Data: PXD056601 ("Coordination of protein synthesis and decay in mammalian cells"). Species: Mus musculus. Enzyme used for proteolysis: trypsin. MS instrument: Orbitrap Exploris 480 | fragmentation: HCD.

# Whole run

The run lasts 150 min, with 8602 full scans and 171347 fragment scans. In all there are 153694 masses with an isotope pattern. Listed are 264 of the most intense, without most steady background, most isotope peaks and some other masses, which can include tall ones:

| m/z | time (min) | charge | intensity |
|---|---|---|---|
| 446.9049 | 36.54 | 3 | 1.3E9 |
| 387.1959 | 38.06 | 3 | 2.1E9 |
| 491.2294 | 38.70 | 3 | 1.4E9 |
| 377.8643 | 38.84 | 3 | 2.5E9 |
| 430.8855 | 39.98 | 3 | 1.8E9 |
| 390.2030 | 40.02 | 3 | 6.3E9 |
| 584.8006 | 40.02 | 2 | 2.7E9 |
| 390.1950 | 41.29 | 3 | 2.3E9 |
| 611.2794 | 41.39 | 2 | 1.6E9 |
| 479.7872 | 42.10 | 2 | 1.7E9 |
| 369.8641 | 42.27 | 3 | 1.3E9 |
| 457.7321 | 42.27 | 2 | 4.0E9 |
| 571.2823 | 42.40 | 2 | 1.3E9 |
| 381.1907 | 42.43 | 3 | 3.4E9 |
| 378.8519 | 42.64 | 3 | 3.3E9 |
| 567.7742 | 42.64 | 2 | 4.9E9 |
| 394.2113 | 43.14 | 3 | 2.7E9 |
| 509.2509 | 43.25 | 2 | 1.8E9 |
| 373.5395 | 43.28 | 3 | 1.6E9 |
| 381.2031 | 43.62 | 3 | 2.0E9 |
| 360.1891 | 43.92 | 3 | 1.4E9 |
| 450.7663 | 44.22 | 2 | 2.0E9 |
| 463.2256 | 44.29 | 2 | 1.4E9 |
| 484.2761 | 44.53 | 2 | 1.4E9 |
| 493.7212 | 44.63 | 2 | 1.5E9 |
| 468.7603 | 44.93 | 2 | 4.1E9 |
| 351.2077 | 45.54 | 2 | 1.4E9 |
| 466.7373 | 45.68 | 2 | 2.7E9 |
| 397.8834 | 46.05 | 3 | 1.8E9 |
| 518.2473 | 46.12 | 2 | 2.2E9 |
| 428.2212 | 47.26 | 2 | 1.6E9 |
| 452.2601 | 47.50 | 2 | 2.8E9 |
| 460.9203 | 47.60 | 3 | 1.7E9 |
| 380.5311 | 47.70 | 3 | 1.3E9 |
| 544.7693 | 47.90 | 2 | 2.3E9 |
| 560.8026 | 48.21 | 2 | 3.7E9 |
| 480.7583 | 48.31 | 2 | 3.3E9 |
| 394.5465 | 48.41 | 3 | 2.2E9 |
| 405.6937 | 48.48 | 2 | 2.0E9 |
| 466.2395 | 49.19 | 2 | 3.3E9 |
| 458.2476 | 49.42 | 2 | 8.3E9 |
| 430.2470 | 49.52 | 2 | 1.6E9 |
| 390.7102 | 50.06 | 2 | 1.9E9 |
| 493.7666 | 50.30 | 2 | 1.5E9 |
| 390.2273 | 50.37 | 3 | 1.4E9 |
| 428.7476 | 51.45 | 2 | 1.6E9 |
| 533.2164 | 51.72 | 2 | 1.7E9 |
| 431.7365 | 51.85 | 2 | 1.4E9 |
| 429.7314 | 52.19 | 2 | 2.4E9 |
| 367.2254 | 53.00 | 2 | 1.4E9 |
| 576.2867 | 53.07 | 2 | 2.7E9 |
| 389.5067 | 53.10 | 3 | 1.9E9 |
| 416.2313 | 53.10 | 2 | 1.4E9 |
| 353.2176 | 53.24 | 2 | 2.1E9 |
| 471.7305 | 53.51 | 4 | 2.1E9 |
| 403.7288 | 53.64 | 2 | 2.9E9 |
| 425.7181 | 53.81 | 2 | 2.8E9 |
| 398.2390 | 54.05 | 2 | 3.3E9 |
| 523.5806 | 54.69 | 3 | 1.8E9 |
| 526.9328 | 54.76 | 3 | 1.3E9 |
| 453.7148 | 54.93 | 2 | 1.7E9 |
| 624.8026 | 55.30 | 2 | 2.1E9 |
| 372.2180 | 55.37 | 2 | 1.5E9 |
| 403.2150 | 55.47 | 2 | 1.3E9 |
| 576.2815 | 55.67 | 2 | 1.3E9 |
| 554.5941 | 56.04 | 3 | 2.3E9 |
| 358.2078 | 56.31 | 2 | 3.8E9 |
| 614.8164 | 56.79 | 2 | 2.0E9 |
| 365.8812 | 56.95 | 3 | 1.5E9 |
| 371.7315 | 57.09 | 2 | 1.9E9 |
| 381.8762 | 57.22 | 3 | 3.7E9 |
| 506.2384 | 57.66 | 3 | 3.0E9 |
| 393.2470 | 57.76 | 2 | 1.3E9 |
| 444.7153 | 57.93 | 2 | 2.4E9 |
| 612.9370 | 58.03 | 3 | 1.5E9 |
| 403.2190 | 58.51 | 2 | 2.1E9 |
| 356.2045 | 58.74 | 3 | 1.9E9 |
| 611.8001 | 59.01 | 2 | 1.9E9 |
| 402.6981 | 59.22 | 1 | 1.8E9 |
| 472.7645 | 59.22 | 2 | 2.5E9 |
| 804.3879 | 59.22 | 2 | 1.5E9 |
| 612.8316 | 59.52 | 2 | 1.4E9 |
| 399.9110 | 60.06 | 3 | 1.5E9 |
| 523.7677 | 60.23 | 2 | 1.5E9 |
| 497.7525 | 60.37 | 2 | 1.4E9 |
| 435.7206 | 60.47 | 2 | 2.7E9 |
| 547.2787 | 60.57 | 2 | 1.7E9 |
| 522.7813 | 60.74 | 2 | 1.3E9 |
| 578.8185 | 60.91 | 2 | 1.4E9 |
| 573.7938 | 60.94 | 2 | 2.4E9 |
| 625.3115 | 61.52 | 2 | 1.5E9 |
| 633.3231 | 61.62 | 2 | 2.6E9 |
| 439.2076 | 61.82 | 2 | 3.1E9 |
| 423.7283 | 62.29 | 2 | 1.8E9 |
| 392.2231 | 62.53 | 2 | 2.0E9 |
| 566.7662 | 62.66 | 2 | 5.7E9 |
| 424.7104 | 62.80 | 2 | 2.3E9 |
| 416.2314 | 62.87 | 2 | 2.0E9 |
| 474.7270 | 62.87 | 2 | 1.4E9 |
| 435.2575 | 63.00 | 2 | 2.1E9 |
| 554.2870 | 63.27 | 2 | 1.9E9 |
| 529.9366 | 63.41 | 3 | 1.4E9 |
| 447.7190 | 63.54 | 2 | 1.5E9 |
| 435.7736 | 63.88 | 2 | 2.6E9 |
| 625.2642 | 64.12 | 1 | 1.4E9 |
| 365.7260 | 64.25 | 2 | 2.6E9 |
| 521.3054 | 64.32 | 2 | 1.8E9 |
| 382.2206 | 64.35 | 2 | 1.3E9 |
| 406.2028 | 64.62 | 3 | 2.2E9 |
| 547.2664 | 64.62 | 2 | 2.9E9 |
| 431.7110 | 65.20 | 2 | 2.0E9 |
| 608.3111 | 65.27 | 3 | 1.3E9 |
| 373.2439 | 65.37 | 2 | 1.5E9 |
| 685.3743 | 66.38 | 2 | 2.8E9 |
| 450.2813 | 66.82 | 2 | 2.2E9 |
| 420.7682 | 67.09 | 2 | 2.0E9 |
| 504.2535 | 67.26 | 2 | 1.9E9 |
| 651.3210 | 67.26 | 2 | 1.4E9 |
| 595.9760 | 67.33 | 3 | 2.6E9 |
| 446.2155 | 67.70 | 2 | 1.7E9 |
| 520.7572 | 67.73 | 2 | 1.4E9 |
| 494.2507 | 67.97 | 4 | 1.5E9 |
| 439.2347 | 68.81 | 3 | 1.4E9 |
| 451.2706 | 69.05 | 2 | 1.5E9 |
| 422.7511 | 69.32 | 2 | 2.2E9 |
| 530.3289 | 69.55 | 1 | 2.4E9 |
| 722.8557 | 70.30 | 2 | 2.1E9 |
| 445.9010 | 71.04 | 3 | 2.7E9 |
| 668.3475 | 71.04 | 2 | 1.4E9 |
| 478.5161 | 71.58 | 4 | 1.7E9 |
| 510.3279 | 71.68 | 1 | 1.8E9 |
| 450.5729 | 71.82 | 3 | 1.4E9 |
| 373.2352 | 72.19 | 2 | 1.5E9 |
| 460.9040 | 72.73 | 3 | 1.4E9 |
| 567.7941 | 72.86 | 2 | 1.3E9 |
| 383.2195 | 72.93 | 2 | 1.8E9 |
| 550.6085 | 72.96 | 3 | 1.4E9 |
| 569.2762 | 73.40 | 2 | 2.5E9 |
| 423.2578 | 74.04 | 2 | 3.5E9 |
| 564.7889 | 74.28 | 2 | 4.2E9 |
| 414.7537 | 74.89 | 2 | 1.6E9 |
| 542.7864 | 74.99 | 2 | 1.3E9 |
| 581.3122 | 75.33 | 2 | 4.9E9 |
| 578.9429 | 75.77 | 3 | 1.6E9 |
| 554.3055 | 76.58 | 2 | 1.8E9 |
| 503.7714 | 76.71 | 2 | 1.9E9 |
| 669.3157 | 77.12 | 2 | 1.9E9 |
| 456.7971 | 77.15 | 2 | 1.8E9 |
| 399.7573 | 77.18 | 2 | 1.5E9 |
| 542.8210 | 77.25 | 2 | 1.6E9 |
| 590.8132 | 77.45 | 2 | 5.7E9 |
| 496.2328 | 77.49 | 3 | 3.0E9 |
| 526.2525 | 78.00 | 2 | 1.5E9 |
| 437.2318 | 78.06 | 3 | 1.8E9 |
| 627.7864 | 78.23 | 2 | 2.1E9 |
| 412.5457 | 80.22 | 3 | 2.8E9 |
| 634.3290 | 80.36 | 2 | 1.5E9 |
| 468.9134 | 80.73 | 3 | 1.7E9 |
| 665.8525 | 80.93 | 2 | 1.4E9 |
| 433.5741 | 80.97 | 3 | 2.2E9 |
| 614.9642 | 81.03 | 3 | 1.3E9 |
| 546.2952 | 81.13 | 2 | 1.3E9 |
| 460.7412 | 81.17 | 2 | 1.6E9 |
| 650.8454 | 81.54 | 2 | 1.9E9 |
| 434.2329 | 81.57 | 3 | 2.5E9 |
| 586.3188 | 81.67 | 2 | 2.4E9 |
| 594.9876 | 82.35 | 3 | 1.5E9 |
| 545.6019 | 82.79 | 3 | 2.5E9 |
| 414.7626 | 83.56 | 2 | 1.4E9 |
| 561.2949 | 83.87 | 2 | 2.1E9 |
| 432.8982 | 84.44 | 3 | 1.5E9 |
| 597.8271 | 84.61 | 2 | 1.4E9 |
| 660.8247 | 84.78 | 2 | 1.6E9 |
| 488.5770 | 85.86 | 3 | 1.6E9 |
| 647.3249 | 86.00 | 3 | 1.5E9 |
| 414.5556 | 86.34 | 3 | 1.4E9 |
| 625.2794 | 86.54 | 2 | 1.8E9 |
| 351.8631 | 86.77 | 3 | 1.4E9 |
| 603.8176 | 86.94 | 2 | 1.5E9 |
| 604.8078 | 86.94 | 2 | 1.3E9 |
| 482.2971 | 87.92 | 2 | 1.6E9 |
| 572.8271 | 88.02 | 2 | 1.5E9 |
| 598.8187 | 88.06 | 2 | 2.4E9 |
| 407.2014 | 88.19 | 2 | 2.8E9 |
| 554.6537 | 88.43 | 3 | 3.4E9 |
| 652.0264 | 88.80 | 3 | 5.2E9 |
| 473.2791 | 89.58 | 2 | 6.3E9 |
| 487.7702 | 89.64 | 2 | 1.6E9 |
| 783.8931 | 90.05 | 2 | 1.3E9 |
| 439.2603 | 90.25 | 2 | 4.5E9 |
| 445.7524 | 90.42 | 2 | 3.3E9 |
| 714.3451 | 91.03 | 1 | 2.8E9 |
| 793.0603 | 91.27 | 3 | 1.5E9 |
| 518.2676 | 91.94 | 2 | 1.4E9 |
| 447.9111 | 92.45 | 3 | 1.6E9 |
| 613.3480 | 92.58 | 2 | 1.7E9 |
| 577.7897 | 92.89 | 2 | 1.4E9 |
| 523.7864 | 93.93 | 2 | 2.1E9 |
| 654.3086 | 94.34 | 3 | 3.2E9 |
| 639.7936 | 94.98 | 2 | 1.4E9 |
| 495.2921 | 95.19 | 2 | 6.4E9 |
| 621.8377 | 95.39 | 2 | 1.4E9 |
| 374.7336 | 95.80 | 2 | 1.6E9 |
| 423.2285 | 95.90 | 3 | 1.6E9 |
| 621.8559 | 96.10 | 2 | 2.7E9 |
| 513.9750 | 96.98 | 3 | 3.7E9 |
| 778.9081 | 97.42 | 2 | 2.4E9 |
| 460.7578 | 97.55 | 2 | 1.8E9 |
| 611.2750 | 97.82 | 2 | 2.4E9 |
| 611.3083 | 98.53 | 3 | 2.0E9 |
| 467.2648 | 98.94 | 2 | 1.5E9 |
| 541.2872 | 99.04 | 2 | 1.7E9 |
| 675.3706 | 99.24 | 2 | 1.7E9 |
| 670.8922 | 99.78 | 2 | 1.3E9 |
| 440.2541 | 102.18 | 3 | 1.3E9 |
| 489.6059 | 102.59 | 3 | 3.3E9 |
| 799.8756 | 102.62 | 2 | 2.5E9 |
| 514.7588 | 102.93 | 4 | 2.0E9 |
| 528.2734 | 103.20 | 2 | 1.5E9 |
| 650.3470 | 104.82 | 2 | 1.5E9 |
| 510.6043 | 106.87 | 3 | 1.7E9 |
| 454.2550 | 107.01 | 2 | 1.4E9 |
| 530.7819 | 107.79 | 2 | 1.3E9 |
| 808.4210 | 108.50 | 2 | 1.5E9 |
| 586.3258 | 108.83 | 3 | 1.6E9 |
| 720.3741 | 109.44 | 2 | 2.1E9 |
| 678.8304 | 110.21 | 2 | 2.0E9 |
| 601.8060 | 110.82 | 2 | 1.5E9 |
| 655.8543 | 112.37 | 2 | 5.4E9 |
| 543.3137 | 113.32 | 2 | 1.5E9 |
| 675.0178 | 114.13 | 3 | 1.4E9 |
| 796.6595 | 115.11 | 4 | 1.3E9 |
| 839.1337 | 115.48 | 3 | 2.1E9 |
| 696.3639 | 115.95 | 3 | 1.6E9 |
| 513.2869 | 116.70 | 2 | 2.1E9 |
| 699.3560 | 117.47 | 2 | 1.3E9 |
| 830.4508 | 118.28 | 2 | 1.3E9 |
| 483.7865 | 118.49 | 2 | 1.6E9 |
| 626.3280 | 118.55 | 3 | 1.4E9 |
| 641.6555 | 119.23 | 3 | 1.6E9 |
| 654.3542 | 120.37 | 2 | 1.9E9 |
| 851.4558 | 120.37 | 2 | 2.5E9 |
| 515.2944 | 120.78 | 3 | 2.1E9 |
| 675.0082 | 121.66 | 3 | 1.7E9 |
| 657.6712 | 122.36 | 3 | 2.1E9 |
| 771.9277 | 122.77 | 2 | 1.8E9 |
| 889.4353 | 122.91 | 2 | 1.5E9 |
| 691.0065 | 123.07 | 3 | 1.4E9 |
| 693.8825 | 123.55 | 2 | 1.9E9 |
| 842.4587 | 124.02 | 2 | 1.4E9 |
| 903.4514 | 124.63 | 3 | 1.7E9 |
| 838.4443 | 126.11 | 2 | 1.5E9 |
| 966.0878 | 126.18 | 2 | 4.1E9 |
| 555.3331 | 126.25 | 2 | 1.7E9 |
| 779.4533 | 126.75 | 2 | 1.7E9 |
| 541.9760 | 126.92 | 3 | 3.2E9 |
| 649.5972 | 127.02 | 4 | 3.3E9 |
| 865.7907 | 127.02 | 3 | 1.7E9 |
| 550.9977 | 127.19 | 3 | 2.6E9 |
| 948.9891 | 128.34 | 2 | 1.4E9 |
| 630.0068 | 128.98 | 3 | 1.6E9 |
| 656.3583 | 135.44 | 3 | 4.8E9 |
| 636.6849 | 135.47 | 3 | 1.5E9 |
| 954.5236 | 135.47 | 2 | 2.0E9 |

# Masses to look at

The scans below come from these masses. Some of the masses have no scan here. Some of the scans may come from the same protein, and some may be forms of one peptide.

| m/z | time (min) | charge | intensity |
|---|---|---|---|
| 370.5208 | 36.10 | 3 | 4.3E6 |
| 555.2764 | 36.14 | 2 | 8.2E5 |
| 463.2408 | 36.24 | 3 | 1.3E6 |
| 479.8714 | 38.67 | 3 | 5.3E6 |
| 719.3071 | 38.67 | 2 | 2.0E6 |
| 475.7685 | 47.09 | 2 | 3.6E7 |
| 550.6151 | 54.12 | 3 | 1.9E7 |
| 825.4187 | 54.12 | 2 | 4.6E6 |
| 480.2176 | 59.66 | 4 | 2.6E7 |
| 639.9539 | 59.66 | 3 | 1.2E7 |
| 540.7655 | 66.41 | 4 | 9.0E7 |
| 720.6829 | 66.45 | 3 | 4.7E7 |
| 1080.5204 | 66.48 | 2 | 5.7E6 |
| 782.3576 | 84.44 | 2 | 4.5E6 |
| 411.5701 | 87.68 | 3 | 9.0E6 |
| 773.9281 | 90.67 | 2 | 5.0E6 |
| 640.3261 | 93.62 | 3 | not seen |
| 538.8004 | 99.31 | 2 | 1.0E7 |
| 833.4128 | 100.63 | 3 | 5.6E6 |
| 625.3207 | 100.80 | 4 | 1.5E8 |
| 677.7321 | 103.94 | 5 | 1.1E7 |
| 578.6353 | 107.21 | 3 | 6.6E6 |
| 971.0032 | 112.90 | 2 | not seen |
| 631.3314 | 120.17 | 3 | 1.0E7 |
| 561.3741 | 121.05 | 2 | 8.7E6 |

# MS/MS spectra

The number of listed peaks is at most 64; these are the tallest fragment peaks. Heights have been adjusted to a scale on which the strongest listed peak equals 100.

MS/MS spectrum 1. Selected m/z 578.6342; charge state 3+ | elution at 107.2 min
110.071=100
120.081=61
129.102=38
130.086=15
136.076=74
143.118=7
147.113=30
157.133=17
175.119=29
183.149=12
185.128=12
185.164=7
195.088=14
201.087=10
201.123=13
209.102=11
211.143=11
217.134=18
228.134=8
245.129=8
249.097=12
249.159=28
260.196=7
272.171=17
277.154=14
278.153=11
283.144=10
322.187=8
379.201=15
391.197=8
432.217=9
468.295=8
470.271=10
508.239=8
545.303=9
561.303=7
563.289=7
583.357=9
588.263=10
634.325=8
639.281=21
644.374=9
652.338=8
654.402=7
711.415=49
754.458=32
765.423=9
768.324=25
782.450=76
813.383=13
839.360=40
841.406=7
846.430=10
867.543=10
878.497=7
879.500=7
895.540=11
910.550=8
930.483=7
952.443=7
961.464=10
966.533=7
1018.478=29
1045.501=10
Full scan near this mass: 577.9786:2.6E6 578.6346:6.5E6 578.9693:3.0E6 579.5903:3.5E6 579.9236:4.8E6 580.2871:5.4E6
Assignments: {"b8": 782.450, "b7": 711.415, "y7": 839.360, "y1-H2O": 129.102, "a8": 754.458, "y1": 147.113, "y6": 768.324, "y5": 639.281, "y1-NH3": 130.086, "y3": 379.201, "b9": 895.540, "y2": 278.153, "b4": 470.271, "a9": 867.543, "b5": 583.357, "b8-NH3": 765.423, "y4": 508.239, "b9-NH3 M+1": 879.500, "b9-NH3": 878.497, "b6": 654.402, "y8": 952.443}
Candidate: LRAELAGALAEMETMK
Conf.: 0.99

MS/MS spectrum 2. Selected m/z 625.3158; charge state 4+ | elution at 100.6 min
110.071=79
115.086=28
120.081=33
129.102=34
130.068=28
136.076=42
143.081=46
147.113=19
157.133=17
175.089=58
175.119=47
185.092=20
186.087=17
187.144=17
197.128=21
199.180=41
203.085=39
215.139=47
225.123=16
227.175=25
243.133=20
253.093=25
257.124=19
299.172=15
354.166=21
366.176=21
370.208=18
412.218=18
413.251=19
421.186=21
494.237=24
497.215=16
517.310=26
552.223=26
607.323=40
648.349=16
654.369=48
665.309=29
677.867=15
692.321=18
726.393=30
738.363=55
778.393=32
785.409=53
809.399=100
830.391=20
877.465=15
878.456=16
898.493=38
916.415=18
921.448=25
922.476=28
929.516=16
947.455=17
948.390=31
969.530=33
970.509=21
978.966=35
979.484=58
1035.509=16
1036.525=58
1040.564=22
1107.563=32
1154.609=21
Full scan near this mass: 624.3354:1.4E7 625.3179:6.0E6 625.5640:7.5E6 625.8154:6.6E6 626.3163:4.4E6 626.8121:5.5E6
Assignments: {"immonium H": 110.071, "a2": 175.089, "y6": 785.409, "y5": 654.369, "y1": 175.119, "immonium Y": 136.076, "b2": 203.085, "y7": 898.493, "y8": 969.530, "b9": 948.390, "y13^2": 726.393, "y4": 517.310, "y9": 1040.564, "y10": 1154.609, "internal NAA": 257.124, "internal LNAA": 370.208, "internal PSLN": 412.218, "y12^2": 677.867, "internal LNA": 299.172}
Candidate: MAEYTHSAGVPSLNAALMHTLQR
Conf.: 0.90
Likely also present: ELEVLLMC[Carbamidomethyl]NK/2 at m/z 624.82, with y1 147.113, b2 243.133, y3 421.186, y4 552.223, y5 665.309, y6 778.393, y7 877.465

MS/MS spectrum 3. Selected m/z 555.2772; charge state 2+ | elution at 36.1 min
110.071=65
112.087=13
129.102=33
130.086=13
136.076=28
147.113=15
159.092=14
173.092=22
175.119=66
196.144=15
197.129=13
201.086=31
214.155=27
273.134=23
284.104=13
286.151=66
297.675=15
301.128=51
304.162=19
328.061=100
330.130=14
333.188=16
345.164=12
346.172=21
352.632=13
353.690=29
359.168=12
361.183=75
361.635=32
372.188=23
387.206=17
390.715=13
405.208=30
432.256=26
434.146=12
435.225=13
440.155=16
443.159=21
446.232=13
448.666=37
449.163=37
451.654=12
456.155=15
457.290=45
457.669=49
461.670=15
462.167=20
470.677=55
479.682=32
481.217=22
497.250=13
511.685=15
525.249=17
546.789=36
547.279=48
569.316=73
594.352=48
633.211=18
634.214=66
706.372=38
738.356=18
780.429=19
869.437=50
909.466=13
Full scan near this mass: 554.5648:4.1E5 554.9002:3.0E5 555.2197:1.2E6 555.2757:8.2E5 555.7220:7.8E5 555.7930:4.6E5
Assignments: {"immonium H": 110.071, "y5": 594.352, "y4": 457.290, "y1-H2O": 129.102, "b2": 201.086, "a2": 173.092, "y6": 780.429, "y5^2": 297.675, "y1": 147.113, "b3": 330.130, "immonium W": 159.092, "y6^2": 390.715, "y7-H2O^2": 446.232, "immonium R-NH3": 112.087, "y1-NH3": 130.086, "y7": 909.466}
Candidate: AEEWHGRPK
Conf.: 0.98
Likely also present: QIYHHVTGR/2 at m/z 555.80, with y1 175.119, y3 333.188, y4 432.256, y5 569.316, y6 706.372, y7 869.437

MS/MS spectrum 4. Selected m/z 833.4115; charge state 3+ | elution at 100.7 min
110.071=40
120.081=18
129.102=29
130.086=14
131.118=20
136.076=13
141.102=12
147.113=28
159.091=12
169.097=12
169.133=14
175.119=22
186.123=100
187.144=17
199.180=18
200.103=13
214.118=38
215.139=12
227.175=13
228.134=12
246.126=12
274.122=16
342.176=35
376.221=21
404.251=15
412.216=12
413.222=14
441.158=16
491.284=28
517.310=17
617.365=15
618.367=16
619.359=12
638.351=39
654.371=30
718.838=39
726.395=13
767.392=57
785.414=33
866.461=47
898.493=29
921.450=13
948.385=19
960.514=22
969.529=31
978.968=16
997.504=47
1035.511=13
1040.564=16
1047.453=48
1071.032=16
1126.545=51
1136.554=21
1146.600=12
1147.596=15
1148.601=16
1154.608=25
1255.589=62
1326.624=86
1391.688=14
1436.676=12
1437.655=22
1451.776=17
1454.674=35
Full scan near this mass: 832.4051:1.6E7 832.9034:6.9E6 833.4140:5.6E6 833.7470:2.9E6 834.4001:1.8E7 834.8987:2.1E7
The same neutral mass as scan 2, in a different charge state and at about the same time. Recurring here: scan 2's y4, y5, y6, y7, y8, y9, y10 and y13^2.
Assignments: {"b13-H2O": 1326.624, "y6-H2O": 767.392, "b10": 1047.453, "immonium H": 110.071, "y6": 785.414, "y8": 969.529, "y5": 654.371, "y7": 898.493, "y10": 1154.608, "y1": 175.119, "b9": 948.385, "y13": 1451.776, "y4": 517.310, "y9": 1040.564, "y13^2": 726.395, "immonium Y": 136.076, "internal AGV": 228.134, "internal PSLN": 412.216}
Candidate: MAEYTHSAGVPSLNAALMHTLQR
Conf.: 0.99
Likely also present: NVQAEEMVEFSSGLK/2 at m/z 834.40, with y1 147.113, b2 214.118, b3 342.176, y4 404.251, y5 491.284, y6 638.351, y8 866.461, y9 997.504, y10 1126.545, y11 1255.589, y13 1454.674

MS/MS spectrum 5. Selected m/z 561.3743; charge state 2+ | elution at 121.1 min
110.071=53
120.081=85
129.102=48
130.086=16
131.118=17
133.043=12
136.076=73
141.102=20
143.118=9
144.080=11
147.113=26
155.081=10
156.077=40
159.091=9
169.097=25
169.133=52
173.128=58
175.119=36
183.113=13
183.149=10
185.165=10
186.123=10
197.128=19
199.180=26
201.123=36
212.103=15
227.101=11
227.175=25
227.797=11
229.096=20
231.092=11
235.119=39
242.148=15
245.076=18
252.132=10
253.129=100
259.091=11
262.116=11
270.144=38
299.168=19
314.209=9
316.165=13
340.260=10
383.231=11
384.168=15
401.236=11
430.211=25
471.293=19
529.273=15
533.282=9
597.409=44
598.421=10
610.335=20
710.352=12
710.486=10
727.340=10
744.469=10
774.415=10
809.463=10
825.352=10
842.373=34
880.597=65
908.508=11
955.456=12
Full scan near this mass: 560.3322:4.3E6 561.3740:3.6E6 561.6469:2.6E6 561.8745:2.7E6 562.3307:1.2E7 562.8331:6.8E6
Assignments: {"y8": 880.597, "y5": 597.409, "y1": 175.119, "b3": 299.168, "b2": 242.148, "y6": 710.486}
Candidate: IQGLIPVLLR
Conf.: 0.70
Runners-up: another sequence or form, probability 0.30

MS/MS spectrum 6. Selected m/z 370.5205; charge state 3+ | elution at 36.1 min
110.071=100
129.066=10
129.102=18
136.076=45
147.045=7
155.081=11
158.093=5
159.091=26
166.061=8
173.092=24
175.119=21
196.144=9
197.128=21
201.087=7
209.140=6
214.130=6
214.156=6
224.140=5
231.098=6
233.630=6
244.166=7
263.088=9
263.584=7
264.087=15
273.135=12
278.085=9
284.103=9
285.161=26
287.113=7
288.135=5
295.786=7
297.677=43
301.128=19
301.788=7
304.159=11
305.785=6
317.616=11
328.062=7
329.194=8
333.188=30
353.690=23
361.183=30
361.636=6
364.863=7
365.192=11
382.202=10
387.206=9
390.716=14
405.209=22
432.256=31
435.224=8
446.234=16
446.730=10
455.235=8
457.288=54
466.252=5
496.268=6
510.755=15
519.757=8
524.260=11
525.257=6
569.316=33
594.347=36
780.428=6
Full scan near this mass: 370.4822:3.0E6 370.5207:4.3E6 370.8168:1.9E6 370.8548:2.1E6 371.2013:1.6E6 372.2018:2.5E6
The same neutral mass as scan 3, in a different charge state and at about the same time. The peaks in common include that scan's b2, y4, y5, y5^2, y6 and y6^2.
Assignments: {"immonium H": 110.071, "y4": 457.288, "y5^2": 297.677, "y5": 594.347, "immonium W": 159.091, "a2": 173.092, "y1-H2O": 129.102, "y7-H2O^2": 446.234, "y8-H2O^2": 510.755, "y6^2": 390.716, "y6-NH3^2": 382.202, "y8^2": 519.757, "y7^2": 455.235, "y2": 244.166, "b2": 201.087, "y6": 780.428}
Candidate: AEEWHGRPK
Conf.: 0.99

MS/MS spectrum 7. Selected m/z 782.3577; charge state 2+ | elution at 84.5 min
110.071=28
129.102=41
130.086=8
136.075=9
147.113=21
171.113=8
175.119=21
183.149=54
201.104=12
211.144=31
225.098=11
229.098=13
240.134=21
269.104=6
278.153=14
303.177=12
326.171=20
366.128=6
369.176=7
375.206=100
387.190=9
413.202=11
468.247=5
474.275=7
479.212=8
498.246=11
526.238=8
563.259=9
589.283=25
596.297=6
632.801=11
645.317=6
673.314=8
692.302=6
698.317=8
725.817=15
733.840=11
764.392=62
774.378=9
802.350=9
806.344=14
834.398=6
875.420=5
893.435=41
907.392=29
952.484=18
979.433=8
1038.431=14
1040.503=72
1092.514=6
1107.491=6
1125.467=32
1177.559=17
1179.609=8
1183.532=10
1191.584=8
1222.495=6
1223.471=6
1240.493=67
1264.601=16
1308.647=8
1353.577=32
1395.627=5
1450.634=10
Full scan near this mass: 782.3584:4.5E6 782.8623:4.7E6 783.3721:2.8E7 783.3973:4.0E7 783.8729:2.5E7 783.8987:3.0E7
Assignments: {"y10": 1240.493, "a2": 183.149, "y9": 1125.467, "y11": 1353.577, "b2": 211.144, "y7": 907.392, "y1": 175.119, "internal PID": 326.171, "y12^2": 725.817, "y8": 1038.431, "y6": 806.344, "y2": 303.177, "internal PIDS": 413.202, "y12": 1450.634, "y4": 563.259, "y5": 692.302, "y10-NH3": 1223.471}
Candidate: IPIDSMTNEMEQR
Conf.: 0.99

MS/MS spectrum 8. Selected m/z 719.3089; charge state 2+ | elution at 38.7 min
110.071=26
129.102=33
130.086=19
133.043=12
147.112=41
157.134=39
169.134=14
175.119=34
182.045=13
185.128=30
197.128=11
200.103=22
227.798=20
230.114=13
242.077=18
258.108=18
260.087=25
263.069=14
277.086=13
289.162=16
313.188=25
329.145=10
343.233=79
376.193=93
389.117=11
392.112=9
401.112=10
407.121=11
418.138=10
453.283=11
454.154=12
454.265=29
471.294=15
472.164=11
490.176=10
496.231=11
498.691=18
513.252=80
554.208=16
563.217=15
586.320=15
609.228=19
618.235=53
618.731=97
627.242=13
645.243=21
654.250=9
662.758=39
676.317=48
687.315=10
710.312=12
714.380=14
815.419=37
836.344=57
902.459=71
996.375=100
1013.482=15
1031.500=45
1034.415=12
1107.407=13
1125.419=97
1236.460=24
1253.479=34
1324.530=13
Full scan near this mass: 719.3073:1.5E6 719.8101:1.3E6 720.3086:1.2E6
Assignments: {"y7": 996.375, "y8": 1125.419, "y9-NH3^2": 618.731, "y3": 376.193, "y4": 513.252, "y6": 836.344, "y9-H2O^2": 618.235, "y5": 676.317, "y10^2": 662.758, "a2": 157.134, "y1": 175.119, "y9": 1253.479, "b2": 185.128, "immonium H": 110.071, "b3": 313.188, "y9-NH3": 1236.460, "internal AQ": 200.103, "y7^2": 498.691, "internal QE": 258.108, "y2": 289.162, "y8-H2O^2": 554.208, "y8^2": 563.217, "y8-H2O": 1107.407, "internal QE-CO": 230.114, "y9^2": 627.242, "immonium C(cam)": 133.043, "y4-NH3": 496.231, "internal QEC[Carbamidomethyl]": 418.138, "internal AQE": 329.145, "y7-NH3^2": 490.176, "y10-NH3^2": 654.250}
Candidate: LAQEC[Carbamidomethyl]C[Carbamidomethyl]YHSNR
Conf.: 0.90

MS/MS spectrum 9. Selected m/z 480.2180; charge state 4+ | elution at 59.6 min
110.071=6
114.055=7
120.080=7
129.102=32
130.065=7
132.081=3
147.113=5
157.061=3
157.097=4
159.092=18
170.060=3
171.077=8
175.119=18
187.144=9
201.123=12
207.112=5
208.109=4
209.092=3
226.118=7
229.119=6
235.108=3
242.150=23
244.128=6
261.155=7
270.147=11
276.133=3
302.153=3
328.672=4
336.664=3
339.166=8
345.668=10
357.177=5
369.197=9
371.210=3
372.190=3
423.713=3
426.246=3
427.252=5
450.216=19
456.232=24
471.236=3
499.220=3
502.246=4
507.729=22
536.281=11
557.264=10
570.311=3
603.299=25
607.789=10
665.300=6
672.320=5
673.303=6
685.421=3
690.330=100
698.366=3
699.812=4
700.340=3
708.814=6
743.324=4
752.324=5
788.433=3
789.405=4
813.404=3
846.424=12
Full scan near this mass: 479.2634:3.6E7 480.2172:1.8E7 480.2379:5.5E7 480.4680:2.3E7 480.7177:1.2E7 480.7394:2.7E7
Assignments: {"y8^2": 507.729, "y7^2": 450.216, "immonium W": 159.092, "y1": 175.119, "a2": 201.123, "y9^2": 557.264, "y10^2": 607.789, "y11^2": 665.300, "b2": 229.119, "y12^2": 708.814, "immonium H": 110.071, "y13^2": 752.324, "y13-H2O^2": 743.324, "y5^2": 328.672, "y12-H2O^2": 699.812, "y3-NH3": 371.210, "y8-NH3^2": 499.220}
Candidate: VEWSSDTVDNEHMGRR
Conf.: 0.99

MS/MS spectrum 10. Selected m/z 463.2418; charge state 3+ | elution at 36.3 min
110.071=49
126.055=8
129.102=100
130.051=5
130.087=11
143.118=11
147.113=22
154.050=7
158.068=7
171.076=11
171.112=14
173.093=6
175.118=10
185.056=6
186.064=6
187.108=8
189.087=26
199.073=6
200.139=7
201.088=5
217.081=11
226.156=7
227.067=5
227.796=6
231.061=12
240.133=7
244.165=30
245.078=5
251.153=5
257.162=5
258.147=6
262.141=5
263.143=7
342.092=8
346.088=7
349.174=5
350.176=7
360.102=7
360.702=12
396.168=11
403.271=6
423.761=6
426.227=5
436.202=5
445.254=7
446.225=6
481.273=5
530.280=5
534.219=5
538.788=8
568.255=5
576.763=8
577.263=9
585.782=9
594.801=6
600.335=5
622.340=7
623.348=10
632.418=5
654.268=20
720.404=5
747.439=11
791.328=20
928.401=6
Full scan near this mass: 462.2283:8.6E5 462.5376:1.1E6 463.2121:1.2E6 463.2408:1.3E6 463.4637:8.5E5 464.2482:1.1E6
Assignments: {"y1-H2O": 129.102, "y2": 244.165, "y1": 147.113, "y1-NH3": 130.087, "y10-H2O^2": 585.782, "b2": 200.139, "y2-H2O": 226.156, "y5": 600.335}
Candidate: AKESEDKENLPK
Conf.: 0.90

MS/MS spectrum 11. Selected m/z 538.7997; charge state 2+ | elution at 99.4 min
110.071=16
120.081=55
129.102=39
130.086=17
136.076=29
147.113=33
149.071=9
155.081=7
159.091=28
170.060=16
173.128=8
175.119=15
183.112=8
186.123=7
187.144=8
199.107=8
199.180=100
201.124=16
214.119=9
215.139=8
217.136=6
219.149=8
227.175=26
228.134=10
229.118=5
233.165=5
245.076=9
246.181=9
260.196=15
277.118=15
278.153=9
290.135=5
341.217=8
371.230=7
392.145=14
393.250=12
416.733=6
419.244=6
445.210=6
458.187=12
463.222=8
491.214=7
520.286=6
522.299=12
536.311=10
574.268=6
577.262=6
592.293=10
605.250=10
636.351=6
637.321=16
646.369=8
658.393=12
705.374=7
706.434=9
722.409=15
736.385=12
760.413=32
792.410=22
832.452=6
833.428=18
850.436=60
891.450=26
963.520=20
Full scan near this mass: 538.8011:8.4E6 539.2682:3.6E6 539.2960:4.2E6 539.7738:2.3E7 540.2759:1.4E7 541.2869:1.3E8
Assignments: {"a2": 199.180, "y7": 850.436, "immonium F": 120.081, "y1-H2O": 129.102, "y1": 147.113, "b2": 227.175, "y8": 963.520, "y1-NH3": 130.086, "y5": 637.321, "internal DEF": 392.145, "y6": 736.385, "internal NVDE": 458.187, "y3": 393.250, "y4": 522.299, "y2": 246.181, "b3": 341.217, "internal VDEF": 491.214}
Candidate: ILNVDEFVK
Conf.: 0.99

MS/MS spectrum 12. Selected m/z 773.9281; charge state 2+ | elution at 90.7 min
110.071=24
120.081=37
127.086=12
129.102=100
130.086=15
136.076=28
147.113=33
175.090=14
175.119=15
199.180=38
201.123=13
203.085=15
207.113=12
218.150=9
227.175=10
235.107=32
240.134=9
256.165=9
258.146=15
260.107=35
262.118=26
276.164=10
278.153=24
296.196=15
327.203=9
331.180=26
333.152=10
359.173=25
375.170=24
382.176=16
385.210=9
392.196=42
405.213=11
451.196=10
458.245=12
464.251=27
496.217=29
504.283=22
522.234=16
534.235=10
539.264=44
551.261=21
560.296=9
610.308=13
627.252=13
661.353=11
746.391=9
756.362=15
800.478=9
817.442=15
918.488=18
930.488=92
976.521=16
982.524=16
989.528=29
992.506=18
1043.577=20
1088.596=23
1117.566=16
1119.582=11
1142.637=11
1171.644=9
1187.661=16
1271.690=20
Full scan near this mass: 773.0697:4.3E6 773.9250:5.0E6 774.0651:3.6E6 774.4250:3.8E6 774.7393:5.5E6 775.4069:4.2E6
Assignments: {"y8": 930.488, "immonium F": 120.081, "b4": 504.283, "y11": 1271.690, "b9": 1043.577, "y1": 175.119, "y10": 1142.637, "b3": 405.213}
Candidate: FKEVIPITDSELR
Conf.: 0.98
Likely also present: AMGVVVATGVNTEIGK/2 at m/z 773.41, with y1 147.113, b2 203.085, b3 260.107, b4 359.173, b5 458.245, y6 661.353, y8 817.442, y9 918.488, y10 989.528, y11 1088.596, y12 1187.661

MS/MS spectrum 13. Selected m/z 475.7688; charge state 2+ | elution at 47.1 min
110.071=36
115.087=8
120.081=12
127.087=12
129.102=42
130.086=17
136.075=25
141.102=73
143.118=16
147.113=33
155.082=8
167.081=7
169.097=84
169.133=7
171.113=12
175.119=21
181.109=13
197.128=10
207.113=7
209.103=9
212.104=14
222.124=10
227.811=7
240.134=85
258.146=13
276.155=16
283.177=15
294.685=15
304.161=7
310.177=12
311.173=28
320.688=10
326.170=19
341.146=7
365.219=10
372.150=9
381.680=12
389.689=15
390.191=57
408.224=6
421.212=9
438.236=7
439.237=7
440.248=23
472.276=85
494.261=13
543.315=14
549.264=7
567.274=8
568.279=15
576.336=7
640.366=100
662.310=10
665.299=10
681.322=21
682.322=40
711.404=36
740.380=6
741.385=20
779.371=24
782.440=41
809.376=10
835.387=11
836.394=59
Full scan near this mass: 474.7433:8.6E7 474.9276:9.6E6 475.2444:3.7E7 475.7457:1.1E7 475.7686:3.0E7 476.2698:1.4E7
Assignments: {"y6": 640.366, "y4": 472.276, "b3": 240.134, "b2": 169.097, "a2": 141.102, "y1-H2O": 129.102, "y8": 782.440, "y7": 711.404, "y1": 147.113, "b4": 311.173, "y9^2": 440.248, "internal PVE": 326.170, "y1-NH3": 130.086, "y2": 276.155, "a4": 283.177, "y5": 543.315, "internal PAPVE": 494.261, "y2-H2O": 258.146, "internal PV": 197.128, "internal PAPV": 365.219, "y6^2": 320.688, "b3-H2O": 222.124, "internal PV-CO": 169.133, "b5": 408.224}
Candidate: APAAPAPVEK
Conf.: 0.99

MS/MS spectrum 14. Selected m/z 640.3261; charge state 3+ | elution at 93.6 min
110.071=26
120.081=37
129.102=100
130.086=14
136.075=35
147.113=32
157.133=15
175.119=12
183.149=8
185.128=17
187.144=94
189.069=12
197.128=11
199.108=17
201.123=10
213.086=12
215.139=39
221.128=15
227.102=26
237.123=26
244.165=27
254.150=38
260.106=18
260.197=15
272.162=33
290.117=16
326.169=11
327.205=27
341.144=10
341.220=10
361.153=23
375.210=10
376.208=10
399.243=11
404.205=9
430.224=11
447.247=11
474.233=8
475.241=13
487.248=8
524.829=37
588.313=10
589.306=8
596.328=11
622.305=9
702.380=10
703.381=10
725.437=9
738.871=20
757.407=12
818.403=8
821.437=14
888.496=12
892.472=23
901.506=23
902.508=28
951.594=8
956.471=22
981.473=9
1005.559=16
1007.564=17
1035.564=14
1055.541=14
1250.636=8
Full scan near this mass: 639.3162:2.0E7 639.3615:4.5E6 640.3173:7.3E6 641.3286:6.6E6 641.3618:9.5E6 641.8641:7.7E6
Assignments: {"y1-H2O": 129.102, "a2": 187.144, "b2": 215.139, "y1": 147.113, "y8": 892.472, "y13^2": 738.871, "y9": 1005.559, "y1-NH3": 130.086, "y7": 821.437, "internal IDP": 326.169, "b2-H2O": 197.128, "internal PEN": 341.144, "y6-H2O": 702.380, "y11": 1250.636}
Candidate: TLIDPENMLATTNKTEK
Conf.: 0.90

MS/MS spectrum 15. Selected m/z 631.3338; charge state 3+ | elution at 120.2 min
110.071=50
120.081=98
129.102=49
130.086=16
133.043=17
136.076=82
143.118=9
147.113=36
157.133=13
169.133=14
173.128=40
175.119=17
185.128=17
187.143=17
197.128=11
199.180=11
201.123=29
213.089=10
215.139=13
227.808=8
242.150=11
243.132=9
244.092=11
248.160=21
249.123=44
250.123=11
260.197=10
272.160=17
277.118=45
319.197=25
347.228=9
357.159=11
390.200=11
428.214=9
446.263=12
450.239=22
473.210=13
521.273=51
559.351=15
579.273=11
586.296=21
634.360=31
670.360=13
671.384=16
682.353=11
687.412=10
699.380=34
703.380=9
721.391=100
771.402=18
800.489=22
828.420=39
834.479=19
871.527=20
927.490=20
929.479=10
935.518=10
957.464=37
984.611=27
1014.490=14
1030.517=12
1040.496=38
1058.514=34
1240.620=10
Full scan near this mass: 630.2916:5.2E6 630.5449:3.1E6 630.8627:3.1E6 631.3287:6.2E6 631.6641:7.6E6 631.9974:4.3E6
Assignments: {"y7": 721.391, "y5": 521.273, "y1-H2O": 129.102, "b7": 828.420, "b9-H2O": 1040.496, "b8": 957.464, "y1": 147.113, "b9": 1058.514, "b6": 699.380, "y6": 634.360, "y3": 319.197, "y4": 450.239, "b5": 586.296, "y2": 248.160, "y8": 834.479, "internal SIA": 272.160, "y1-NH3": 130.086, "a6": 671.384, "b4": 473.210, "a9": 1030.517, "b6-NH3": 682.353, "y9": 935.518, "b11-H2O": 1240.620, "y7-H2O": 703.380}
Candidate: NSDRLIEETISIAMATK
Conf.: 0.99
Likely also present: FELALQLGELK/2 at m/z 630.86, with y2 260.197, b2 277.118, b3 390.200, y4 446.263, y7 800.489, y8 871.527, y9 984.611

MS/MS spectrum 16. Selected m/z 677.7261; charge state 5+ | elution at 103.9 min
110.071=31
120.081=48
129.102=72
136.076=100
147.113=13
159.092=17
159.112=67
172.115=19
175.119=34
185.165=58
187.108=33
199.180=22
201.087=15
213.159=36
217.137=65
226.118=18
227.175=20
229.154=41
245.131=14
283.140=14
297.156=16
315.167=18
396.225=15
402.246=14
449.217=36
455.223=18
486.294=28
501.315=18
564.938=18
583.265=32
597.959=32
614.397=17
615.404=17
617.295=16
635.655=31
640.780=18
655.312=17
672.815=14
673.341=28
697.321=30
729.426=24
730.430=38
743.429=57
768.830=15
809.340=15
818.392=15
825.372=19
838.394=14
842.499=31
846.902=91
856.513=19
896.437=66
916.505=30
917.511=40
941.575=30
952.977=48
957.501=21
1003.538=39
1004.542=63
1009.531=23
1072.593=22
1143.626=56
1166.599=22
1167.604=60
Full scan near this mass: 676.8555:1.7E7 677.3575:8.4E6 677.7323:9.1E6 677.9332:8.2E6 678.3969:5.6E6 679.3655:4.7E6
Assignments: {"immonium Y": 136.076, "immonium F": 120.081, "y1": 175.119, "immonium H": 110.071, "b14^2": 825.372, "y5": 655.312, "y10^2": 617.295, "y11-NH3^2": 672.815}
Candidate: IPPDC[Carbamidomethyl]TTELNHHAYLFLQSTFDKHDLDR selected as M+1
Conf.: 0.50
Runners-up: IPPDC[Carbamidomethyl]TTELNHHAYLFLQ[Deamidated]STFDKHDLDR, probability 0.05; another sequence or form, probability 0.45
Deamidation and a 13C precursor both add about 1 Da.

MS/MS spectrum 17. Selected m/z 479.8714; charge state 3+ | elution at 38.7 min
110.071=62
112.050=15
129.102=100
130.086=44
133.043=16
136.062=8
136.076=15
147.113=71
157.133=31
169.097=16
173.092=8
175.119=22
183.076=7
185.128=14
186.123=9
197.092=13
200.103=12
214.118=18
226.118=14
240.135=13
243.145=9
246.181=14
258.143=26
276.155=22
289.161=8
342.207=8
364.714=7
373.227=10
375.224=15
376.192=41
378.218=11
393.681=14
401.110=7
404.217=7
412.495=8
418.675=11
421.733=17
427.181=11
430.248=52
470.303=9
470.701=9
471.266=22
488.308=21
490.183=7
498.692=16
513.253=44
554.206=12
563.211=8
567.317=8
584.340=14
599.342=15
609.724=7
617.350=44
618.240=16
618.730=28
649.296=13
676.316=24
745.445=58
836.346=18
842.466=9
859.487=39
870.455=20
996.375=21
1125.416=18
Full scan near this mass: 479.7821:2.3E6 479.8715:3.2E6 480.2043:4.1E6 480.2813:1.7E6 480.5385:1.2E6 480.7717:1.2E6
Same neutral mass as scan 8, in a different charge state and at about the same time. Shared peaks include scan 8's y3, y4, y5, y6, y7, y7^2, y8 and y8^2.
Assignments: {"immonium H": 110.071, "y4": 513.253, "y3": 376.192, "a2": 157.133, "y9-NH3^2": 618.730, "y5": 676.316, "y1": 175.119, "y7": 996.375, "y8": 1125.416, "y6": 836.346, "y9-H2O^2": 618.240, "y7^2": 498.692, "immonium C(cam)": 133.043, "immonium Y": 136.076, "b2": 185.128, "y8-H2O^2": 554.206, "y6^2": 418.675, "y2": 289.161, "y8^2": 563.211, "y7-NH3^2": 490.183}
Candidate: LAQEC[Carbamidomethyl]C[Carbamidomethyl]YHSNR
Conf.: 0.99
Likely also present: VNKELVEK/2 at m/z 479.78, with y1 147.113, b2 214.118, y2 276.155, y3 375.224, y4 488.308, b5 584.340, y5 617.350, y6 745.445, y7 859.487

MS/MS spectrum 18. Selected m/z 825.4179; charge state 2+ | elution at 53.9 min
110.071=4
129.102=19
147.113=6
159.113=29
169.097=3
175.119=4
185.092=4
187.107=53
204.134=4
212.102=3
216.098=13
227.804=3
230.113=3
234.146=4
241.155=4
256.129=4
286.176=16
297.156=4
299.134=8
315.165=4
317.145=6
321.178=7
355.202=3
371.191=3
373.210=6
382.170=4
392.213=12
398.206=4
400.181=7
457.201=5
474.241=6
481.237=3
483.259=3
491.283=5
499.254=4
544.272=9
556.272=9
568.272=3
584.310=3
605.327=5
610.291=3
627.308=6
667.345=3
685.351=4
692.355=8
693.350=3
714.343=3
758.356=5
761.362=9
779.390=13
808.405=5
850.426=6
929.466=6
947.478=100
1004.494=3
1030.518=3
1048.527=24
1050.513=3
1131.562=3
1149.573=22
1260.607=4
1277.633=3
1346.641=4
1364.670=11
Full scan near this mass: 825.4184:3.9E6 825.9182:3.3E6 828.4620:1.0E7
Assignments: {"y10": 947.478, "b2": 187.107, "a2": 159.113, "y11": 1048.527, "y12": 1149.573, "y1-H2O": 129.102, "b3": 286.176, "internal SQ": 216.098, "y8": 779.390, "y4": 392.213, "y14": 1364.670, "internal PASSNV": 556.272, "y7": 692.355, "internal SQT-H2O": 299.134, "y3": 321.178, "y10-H2O": 929.466, "y9": 850.426, "y1": 147.113, "y10^2": 474.241, "internal SQT": 317.145, "b4": 373.210, "y6": 605.327, "y5": 491.283, "internal PASSN": 457.201, "y14-H2O": 1346.641, "y13-NH3": 1260.607, "internal VSQ": 315.165, "y2": 234.146, "internal VSQ-H2O": 297.156, "b7-H2O": 685.351, "internal PAS": 256.129, "y11-H2O": 1030.518, "b5-H2O": 483.259, "b6-H2O": 584.310, "b4-H2O": 355.202, "internal QT-H2O": 212.102, "y13": 1277.633, "internal TTPA": 371.191, "b2-H2O": 169.097, "internal QT": 230.113, "y12-H2O": 1131.562}
Candidate: SVVSQTTPASSNVASSK
Conf.: 0.99

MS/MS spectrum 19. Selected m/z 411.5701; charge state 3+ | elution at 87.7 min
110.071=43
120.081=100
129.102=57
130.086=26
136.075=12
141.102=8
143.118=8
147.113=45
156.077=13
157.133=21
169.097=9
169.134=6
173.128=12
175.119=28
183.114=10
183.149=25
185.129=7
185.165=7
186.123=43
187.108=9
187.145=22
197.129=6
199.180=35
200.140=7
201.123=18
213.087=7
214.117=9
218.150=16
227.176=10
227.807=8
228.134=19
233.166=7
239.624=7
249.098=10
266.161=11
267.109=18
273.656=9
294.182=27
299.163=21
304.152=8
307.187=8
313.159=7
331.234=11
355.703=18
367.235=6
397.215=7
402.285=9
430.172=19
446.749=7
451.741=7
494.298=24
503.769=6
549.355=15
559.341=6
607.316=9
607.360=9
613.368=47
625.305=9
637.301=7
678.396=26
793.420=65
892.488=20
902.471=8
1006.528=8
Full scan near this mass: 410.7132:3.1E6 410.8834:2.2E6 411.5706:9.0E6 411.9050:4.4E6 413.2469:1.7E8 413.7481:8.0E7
Relative to scan 11, the neutral mass is about 156.10 Da heavier. The peaks in common include scan 11's b2. Moved by the same mass: that scan's y2 to 402.285 (y3 here), y3 to 549.355 (y4 here), y4 to 678.396 (y5 here), y5 to 793.420 (y6 here), y6 to 892.488 (y7 here).
Assignments: {"immonium F": 120.081, "y6": 793.420, "a2": 199.180, "y1": 175.119, "y5": 678.396, "y7": 892.488, "y4": 549.355, "b2": 227.176, "y3": 402.285, "y8": 1006.528, "y7^2": 446.749, "y6^2": 397.215, "y8^2": 503.769}
Candidate: ILNVDEFVKR
Conf.: 0.99

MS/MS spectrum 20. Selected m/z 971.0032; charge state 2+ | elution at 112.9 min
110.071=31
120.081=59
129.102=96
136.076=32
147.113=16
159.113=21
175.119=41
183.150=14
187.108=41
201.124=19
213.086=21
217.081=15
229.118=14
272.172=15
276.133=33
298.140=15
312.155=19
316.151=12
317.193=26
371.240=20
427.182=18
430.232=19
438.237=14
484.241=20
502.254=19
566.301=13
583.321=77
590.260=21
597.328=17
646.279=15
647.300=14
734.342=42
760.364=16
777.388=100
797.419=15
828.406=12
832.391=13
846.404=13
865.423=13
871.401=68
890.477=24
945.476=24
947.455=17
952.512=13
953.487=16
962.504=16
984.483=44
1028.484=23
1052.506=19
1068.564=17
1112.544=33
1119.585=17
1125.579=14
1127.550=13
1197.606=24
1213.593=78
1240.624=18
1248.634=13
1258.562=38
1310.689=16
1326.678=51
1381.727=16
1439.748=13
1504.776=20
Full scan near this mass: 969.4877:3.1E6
Assignments: {"y11": 1213.593, "y8": 871.401, "y12": 1326.678, "y9": 984.483, "y7": 734.342, "y1": 175.119, "b2": 187.108, "y10": 1112.544, "immonium H": 110.071, "y3": 317.193, "a2": 159.113, "b5-H2O": 484.241, "b5": 502.254, "b6-H2O": 597.328, "b13": 1381.727, "internal VDT-H2O": 298.140, "y13": 1439.748, "internal VDT": 316.151}
Candidate: SVVDTLLTQLHSSQDAAR
Conf.: 0.99

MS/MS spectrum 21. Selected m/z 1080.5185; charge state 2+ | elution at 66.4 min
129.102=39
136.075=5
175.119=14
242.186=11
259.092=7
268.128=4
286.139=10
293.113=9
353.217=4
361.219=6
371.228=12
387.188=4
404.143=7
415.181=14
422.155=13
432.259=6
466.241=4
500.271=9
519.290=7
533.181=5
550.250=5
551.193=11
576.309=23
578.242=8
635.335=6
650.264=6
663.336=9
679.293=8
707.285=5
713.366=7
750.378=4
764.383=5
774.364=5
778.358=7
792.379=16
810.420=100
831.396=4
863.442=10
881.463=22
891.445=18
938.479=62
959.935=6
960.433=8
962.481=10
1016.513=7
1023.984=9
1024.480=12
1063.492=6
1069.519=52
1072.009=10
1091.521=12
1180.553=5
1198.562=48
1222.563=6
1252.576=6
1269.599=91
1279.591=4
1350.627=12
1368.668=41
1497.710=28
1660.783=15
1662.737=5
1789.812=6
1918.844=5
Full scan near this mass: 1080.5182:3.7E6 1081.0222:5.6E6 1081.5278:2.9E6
Assignments: {"y8": 810.420, "y13": 1269.599, "y10": 938.479, "y11": 1069.519, "y12": 1198.562, "y14": 1368.668, "y15": 1497.710, "y6": 576.309, "y9": 881.463, "b7": 891.445, "b6": 792.379, "y16": 1660.783, "y1": 175.119, "internal EEY": 422.155, "b3": 371.228, "y19^2 M+1": 1024.480, "b9": 1091.521, "b12": 1350.627, "b2": 242.186, "b8": 962.481, "y9-H2O": 863.442, "prec-NH3^2": 1072.009, "internal EY": 293.113, "b5": 663.336, "b4": 500.271, "y19^2": 1023.984, "y18^2 M+1": 960.433, "internal EEY-H2O": 404.143, "y5": 519.290, "y7": 713.366, "internal EE": 259.092, "y3": 361.219, "b10": 1222.563, "a5": 635.335, "y13-NH3": 1252.576, "y4": 432.259, "y17": 1789.812, "y18^2": 959.935, "immonium Y": 136.075, "y18": 1918.844, "internal KEEY": 550.250, "y12-H2O": 1180.553, "b6-H2O": 774.364, "a6": 764.383, "b11": 1279.591, "b3-H2O": 353.217, "internal KEE": 387.188}
Candidate: IKEEYEVAEMGAPHGSASVR
Conf.: 0.99

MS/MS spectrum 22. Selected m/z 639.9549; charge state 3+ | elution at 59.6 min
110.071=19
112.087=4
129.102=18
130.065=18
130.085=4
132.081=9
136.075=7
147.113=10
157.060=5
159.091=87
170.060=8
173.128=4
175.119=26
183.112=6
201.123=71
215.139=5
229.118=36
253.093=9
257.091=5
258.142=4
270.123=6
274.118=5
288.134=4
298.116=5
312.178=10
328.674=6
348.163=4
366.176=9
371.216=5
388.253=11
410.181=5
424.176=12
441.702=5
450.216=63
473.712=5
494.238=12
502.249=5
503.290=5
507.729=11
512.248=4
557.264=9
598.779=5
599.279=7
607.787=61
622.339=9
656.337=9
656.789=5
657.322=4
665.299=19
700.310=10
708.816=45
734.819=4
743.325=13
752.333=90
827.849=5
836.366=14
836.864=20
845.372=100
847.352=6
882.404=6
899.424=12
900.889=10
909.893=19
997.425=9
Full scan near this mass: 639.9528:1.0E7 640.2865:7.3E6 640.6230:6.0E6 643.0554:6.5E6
The same neutral mass as scan 9, in a different charge state and at about the same time. Shared peaks include that scan's y5^2, y7^2, y8^2, y9^2, y10^2, y11^2, y12^2 and y13^2.
Assignments: {"y14^2": 845.372, "y13^2": 752.333, "immonium W": 159.091, "a2": 201.123, "y7^2": 450.216, "y10^2": 607.787, "y12^2": 708.816, "b2": 229.118, "y1": 175.119, "y14-NH3^2": 836.864, "y11^2": 665.299, "y15^2": 909.893, "immonium H": 110.071, "y14-H2O^2": 836.366, "y13-H2O^2": 743.325, "y7": 899.424, "y8^2": 507.729, "y15-H2O^2": 900.889, "y12-NH3^2": 700.310, "y5": 656.337, "y9^2": 557.264, "y8-NH3": 997.425, "y10-NH3^2": 599.279, "y5^2": 328.674, "y7-NH3": 882.404, "y3-NH3": 371.216, "y10-H2O^2": 598.779, "y11-NH3^2": 656.789, "internal WS": 274.118, "y7-NH3^2": 441.702, "immonium R-NH3": 112.087}
Candidate: VEWSSDTVDNEHMGRR
Conf.: 0.99

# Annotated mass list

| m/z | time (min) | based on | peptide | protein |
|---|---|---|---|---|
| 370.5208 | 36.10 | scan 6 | AEEWHGRPK | Irf2bp1 |
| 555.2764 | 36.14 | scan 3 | AEEWHGRPK | Irf2bp1 |
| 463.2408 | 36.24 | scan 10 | AKESEDKENLPK | Ppp4r3b |
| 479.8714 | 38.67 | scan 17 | LAQEC[Carbamidomethyl]C[Carbamidomethyl]YHSNR | Ints7 |
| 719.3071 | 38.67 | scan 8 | LAQEC[Carbamidomethyl]C[Carbamidomethyl]YHSNR | Ints7 |
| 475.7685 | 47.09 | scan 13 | APAAPAPVEK | H1-3 |
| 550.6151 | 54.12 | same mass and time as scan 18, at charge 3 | SVVSQTTPASSNVASSK | Ppp4r3b |
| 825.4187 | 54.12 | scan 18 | SVVSQTTPASSNVASSK | Ppp4r3b |
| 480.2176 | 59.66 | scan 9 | VEWSSDTVDNEHMGRR | Ppp1r11 |
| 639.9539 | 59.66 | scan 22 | VEWSSDTVDNEHMGRR | Ppp1r11 |
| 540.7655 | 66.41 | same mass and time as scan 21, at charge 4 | IKEEYEVAEMGAPHGSASVR | Ifitm3 |
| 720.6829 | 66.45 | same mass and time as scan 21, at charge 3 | IKEEYEVAEMGAPHGSASVR | Ifitm3 |
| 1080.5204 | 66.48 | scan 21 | IKEEYEVAEMGAPHGSASVR | Ifitm3 |
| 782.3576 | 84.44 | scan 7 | IPIDSMTNEMEQR | Ints7 |
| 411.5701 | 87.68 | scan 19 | ILNVDEFVKR | Ints7 |
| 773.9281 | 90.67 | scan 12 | FKEVIPITDSELR | Ppp4r3b |
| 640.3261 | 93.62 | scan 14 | TLIDPENMLATTNKTEK | Ppp4r3b |
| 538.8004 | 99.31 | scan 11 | ILNVDEFVK | Ints7 |
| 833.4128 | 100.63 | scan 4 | MAEYTHSAGVPSLNAALMHTLQR | Gosr1 |
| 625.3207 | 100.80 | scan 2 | MAEYTHSAGVPSLNAALMHTLQR | Gosr1 |
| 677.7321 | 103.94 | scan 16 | IPPDC[Carbamidomethyl]TTELNHHAYLFLQSTFDKHDLDR selected as M+1 (uncertain) | Rhot1, if the peptide is right |
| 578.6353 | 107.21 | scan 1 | LRAELAGALAEMETMK | Rabep2 |
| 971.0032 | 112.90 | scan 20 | SVVDTLLTQLHSSQDAAR | Ints7 |
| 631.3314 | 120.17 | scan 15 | NSDRLIEETISIAMATK | Gosr1 |
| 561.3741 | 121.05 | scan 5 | IQGLIPVLLR (uncertain) | Coq8b, if the peptide is right |

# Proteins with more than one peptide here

- Scans 2, 4 and 15: 2 peptides of Golgi SNAP receptor complex member 1 (Gosr1, O88630). These scans cover residues 88-110 and 172-188 of its 250 residues.
- Scans 7, 8, 11, 17, 19 and 20: 5 peptides of Integrator complex subunit 7 (Ints7, Q7TQK1). These scans cover residues 97-106, 347-357, 429-446 and 868-880 of its 966 residues.
- Scans 10, 12, 14 and 18: 4 peptides of Serine/threonine-protein phosphatase 4 regulatory subunit 3B (Ppp4r3b, Q922R5). These scans cover residues 248-260, 443-459, 722-733 and 761-777 of its 820 residues.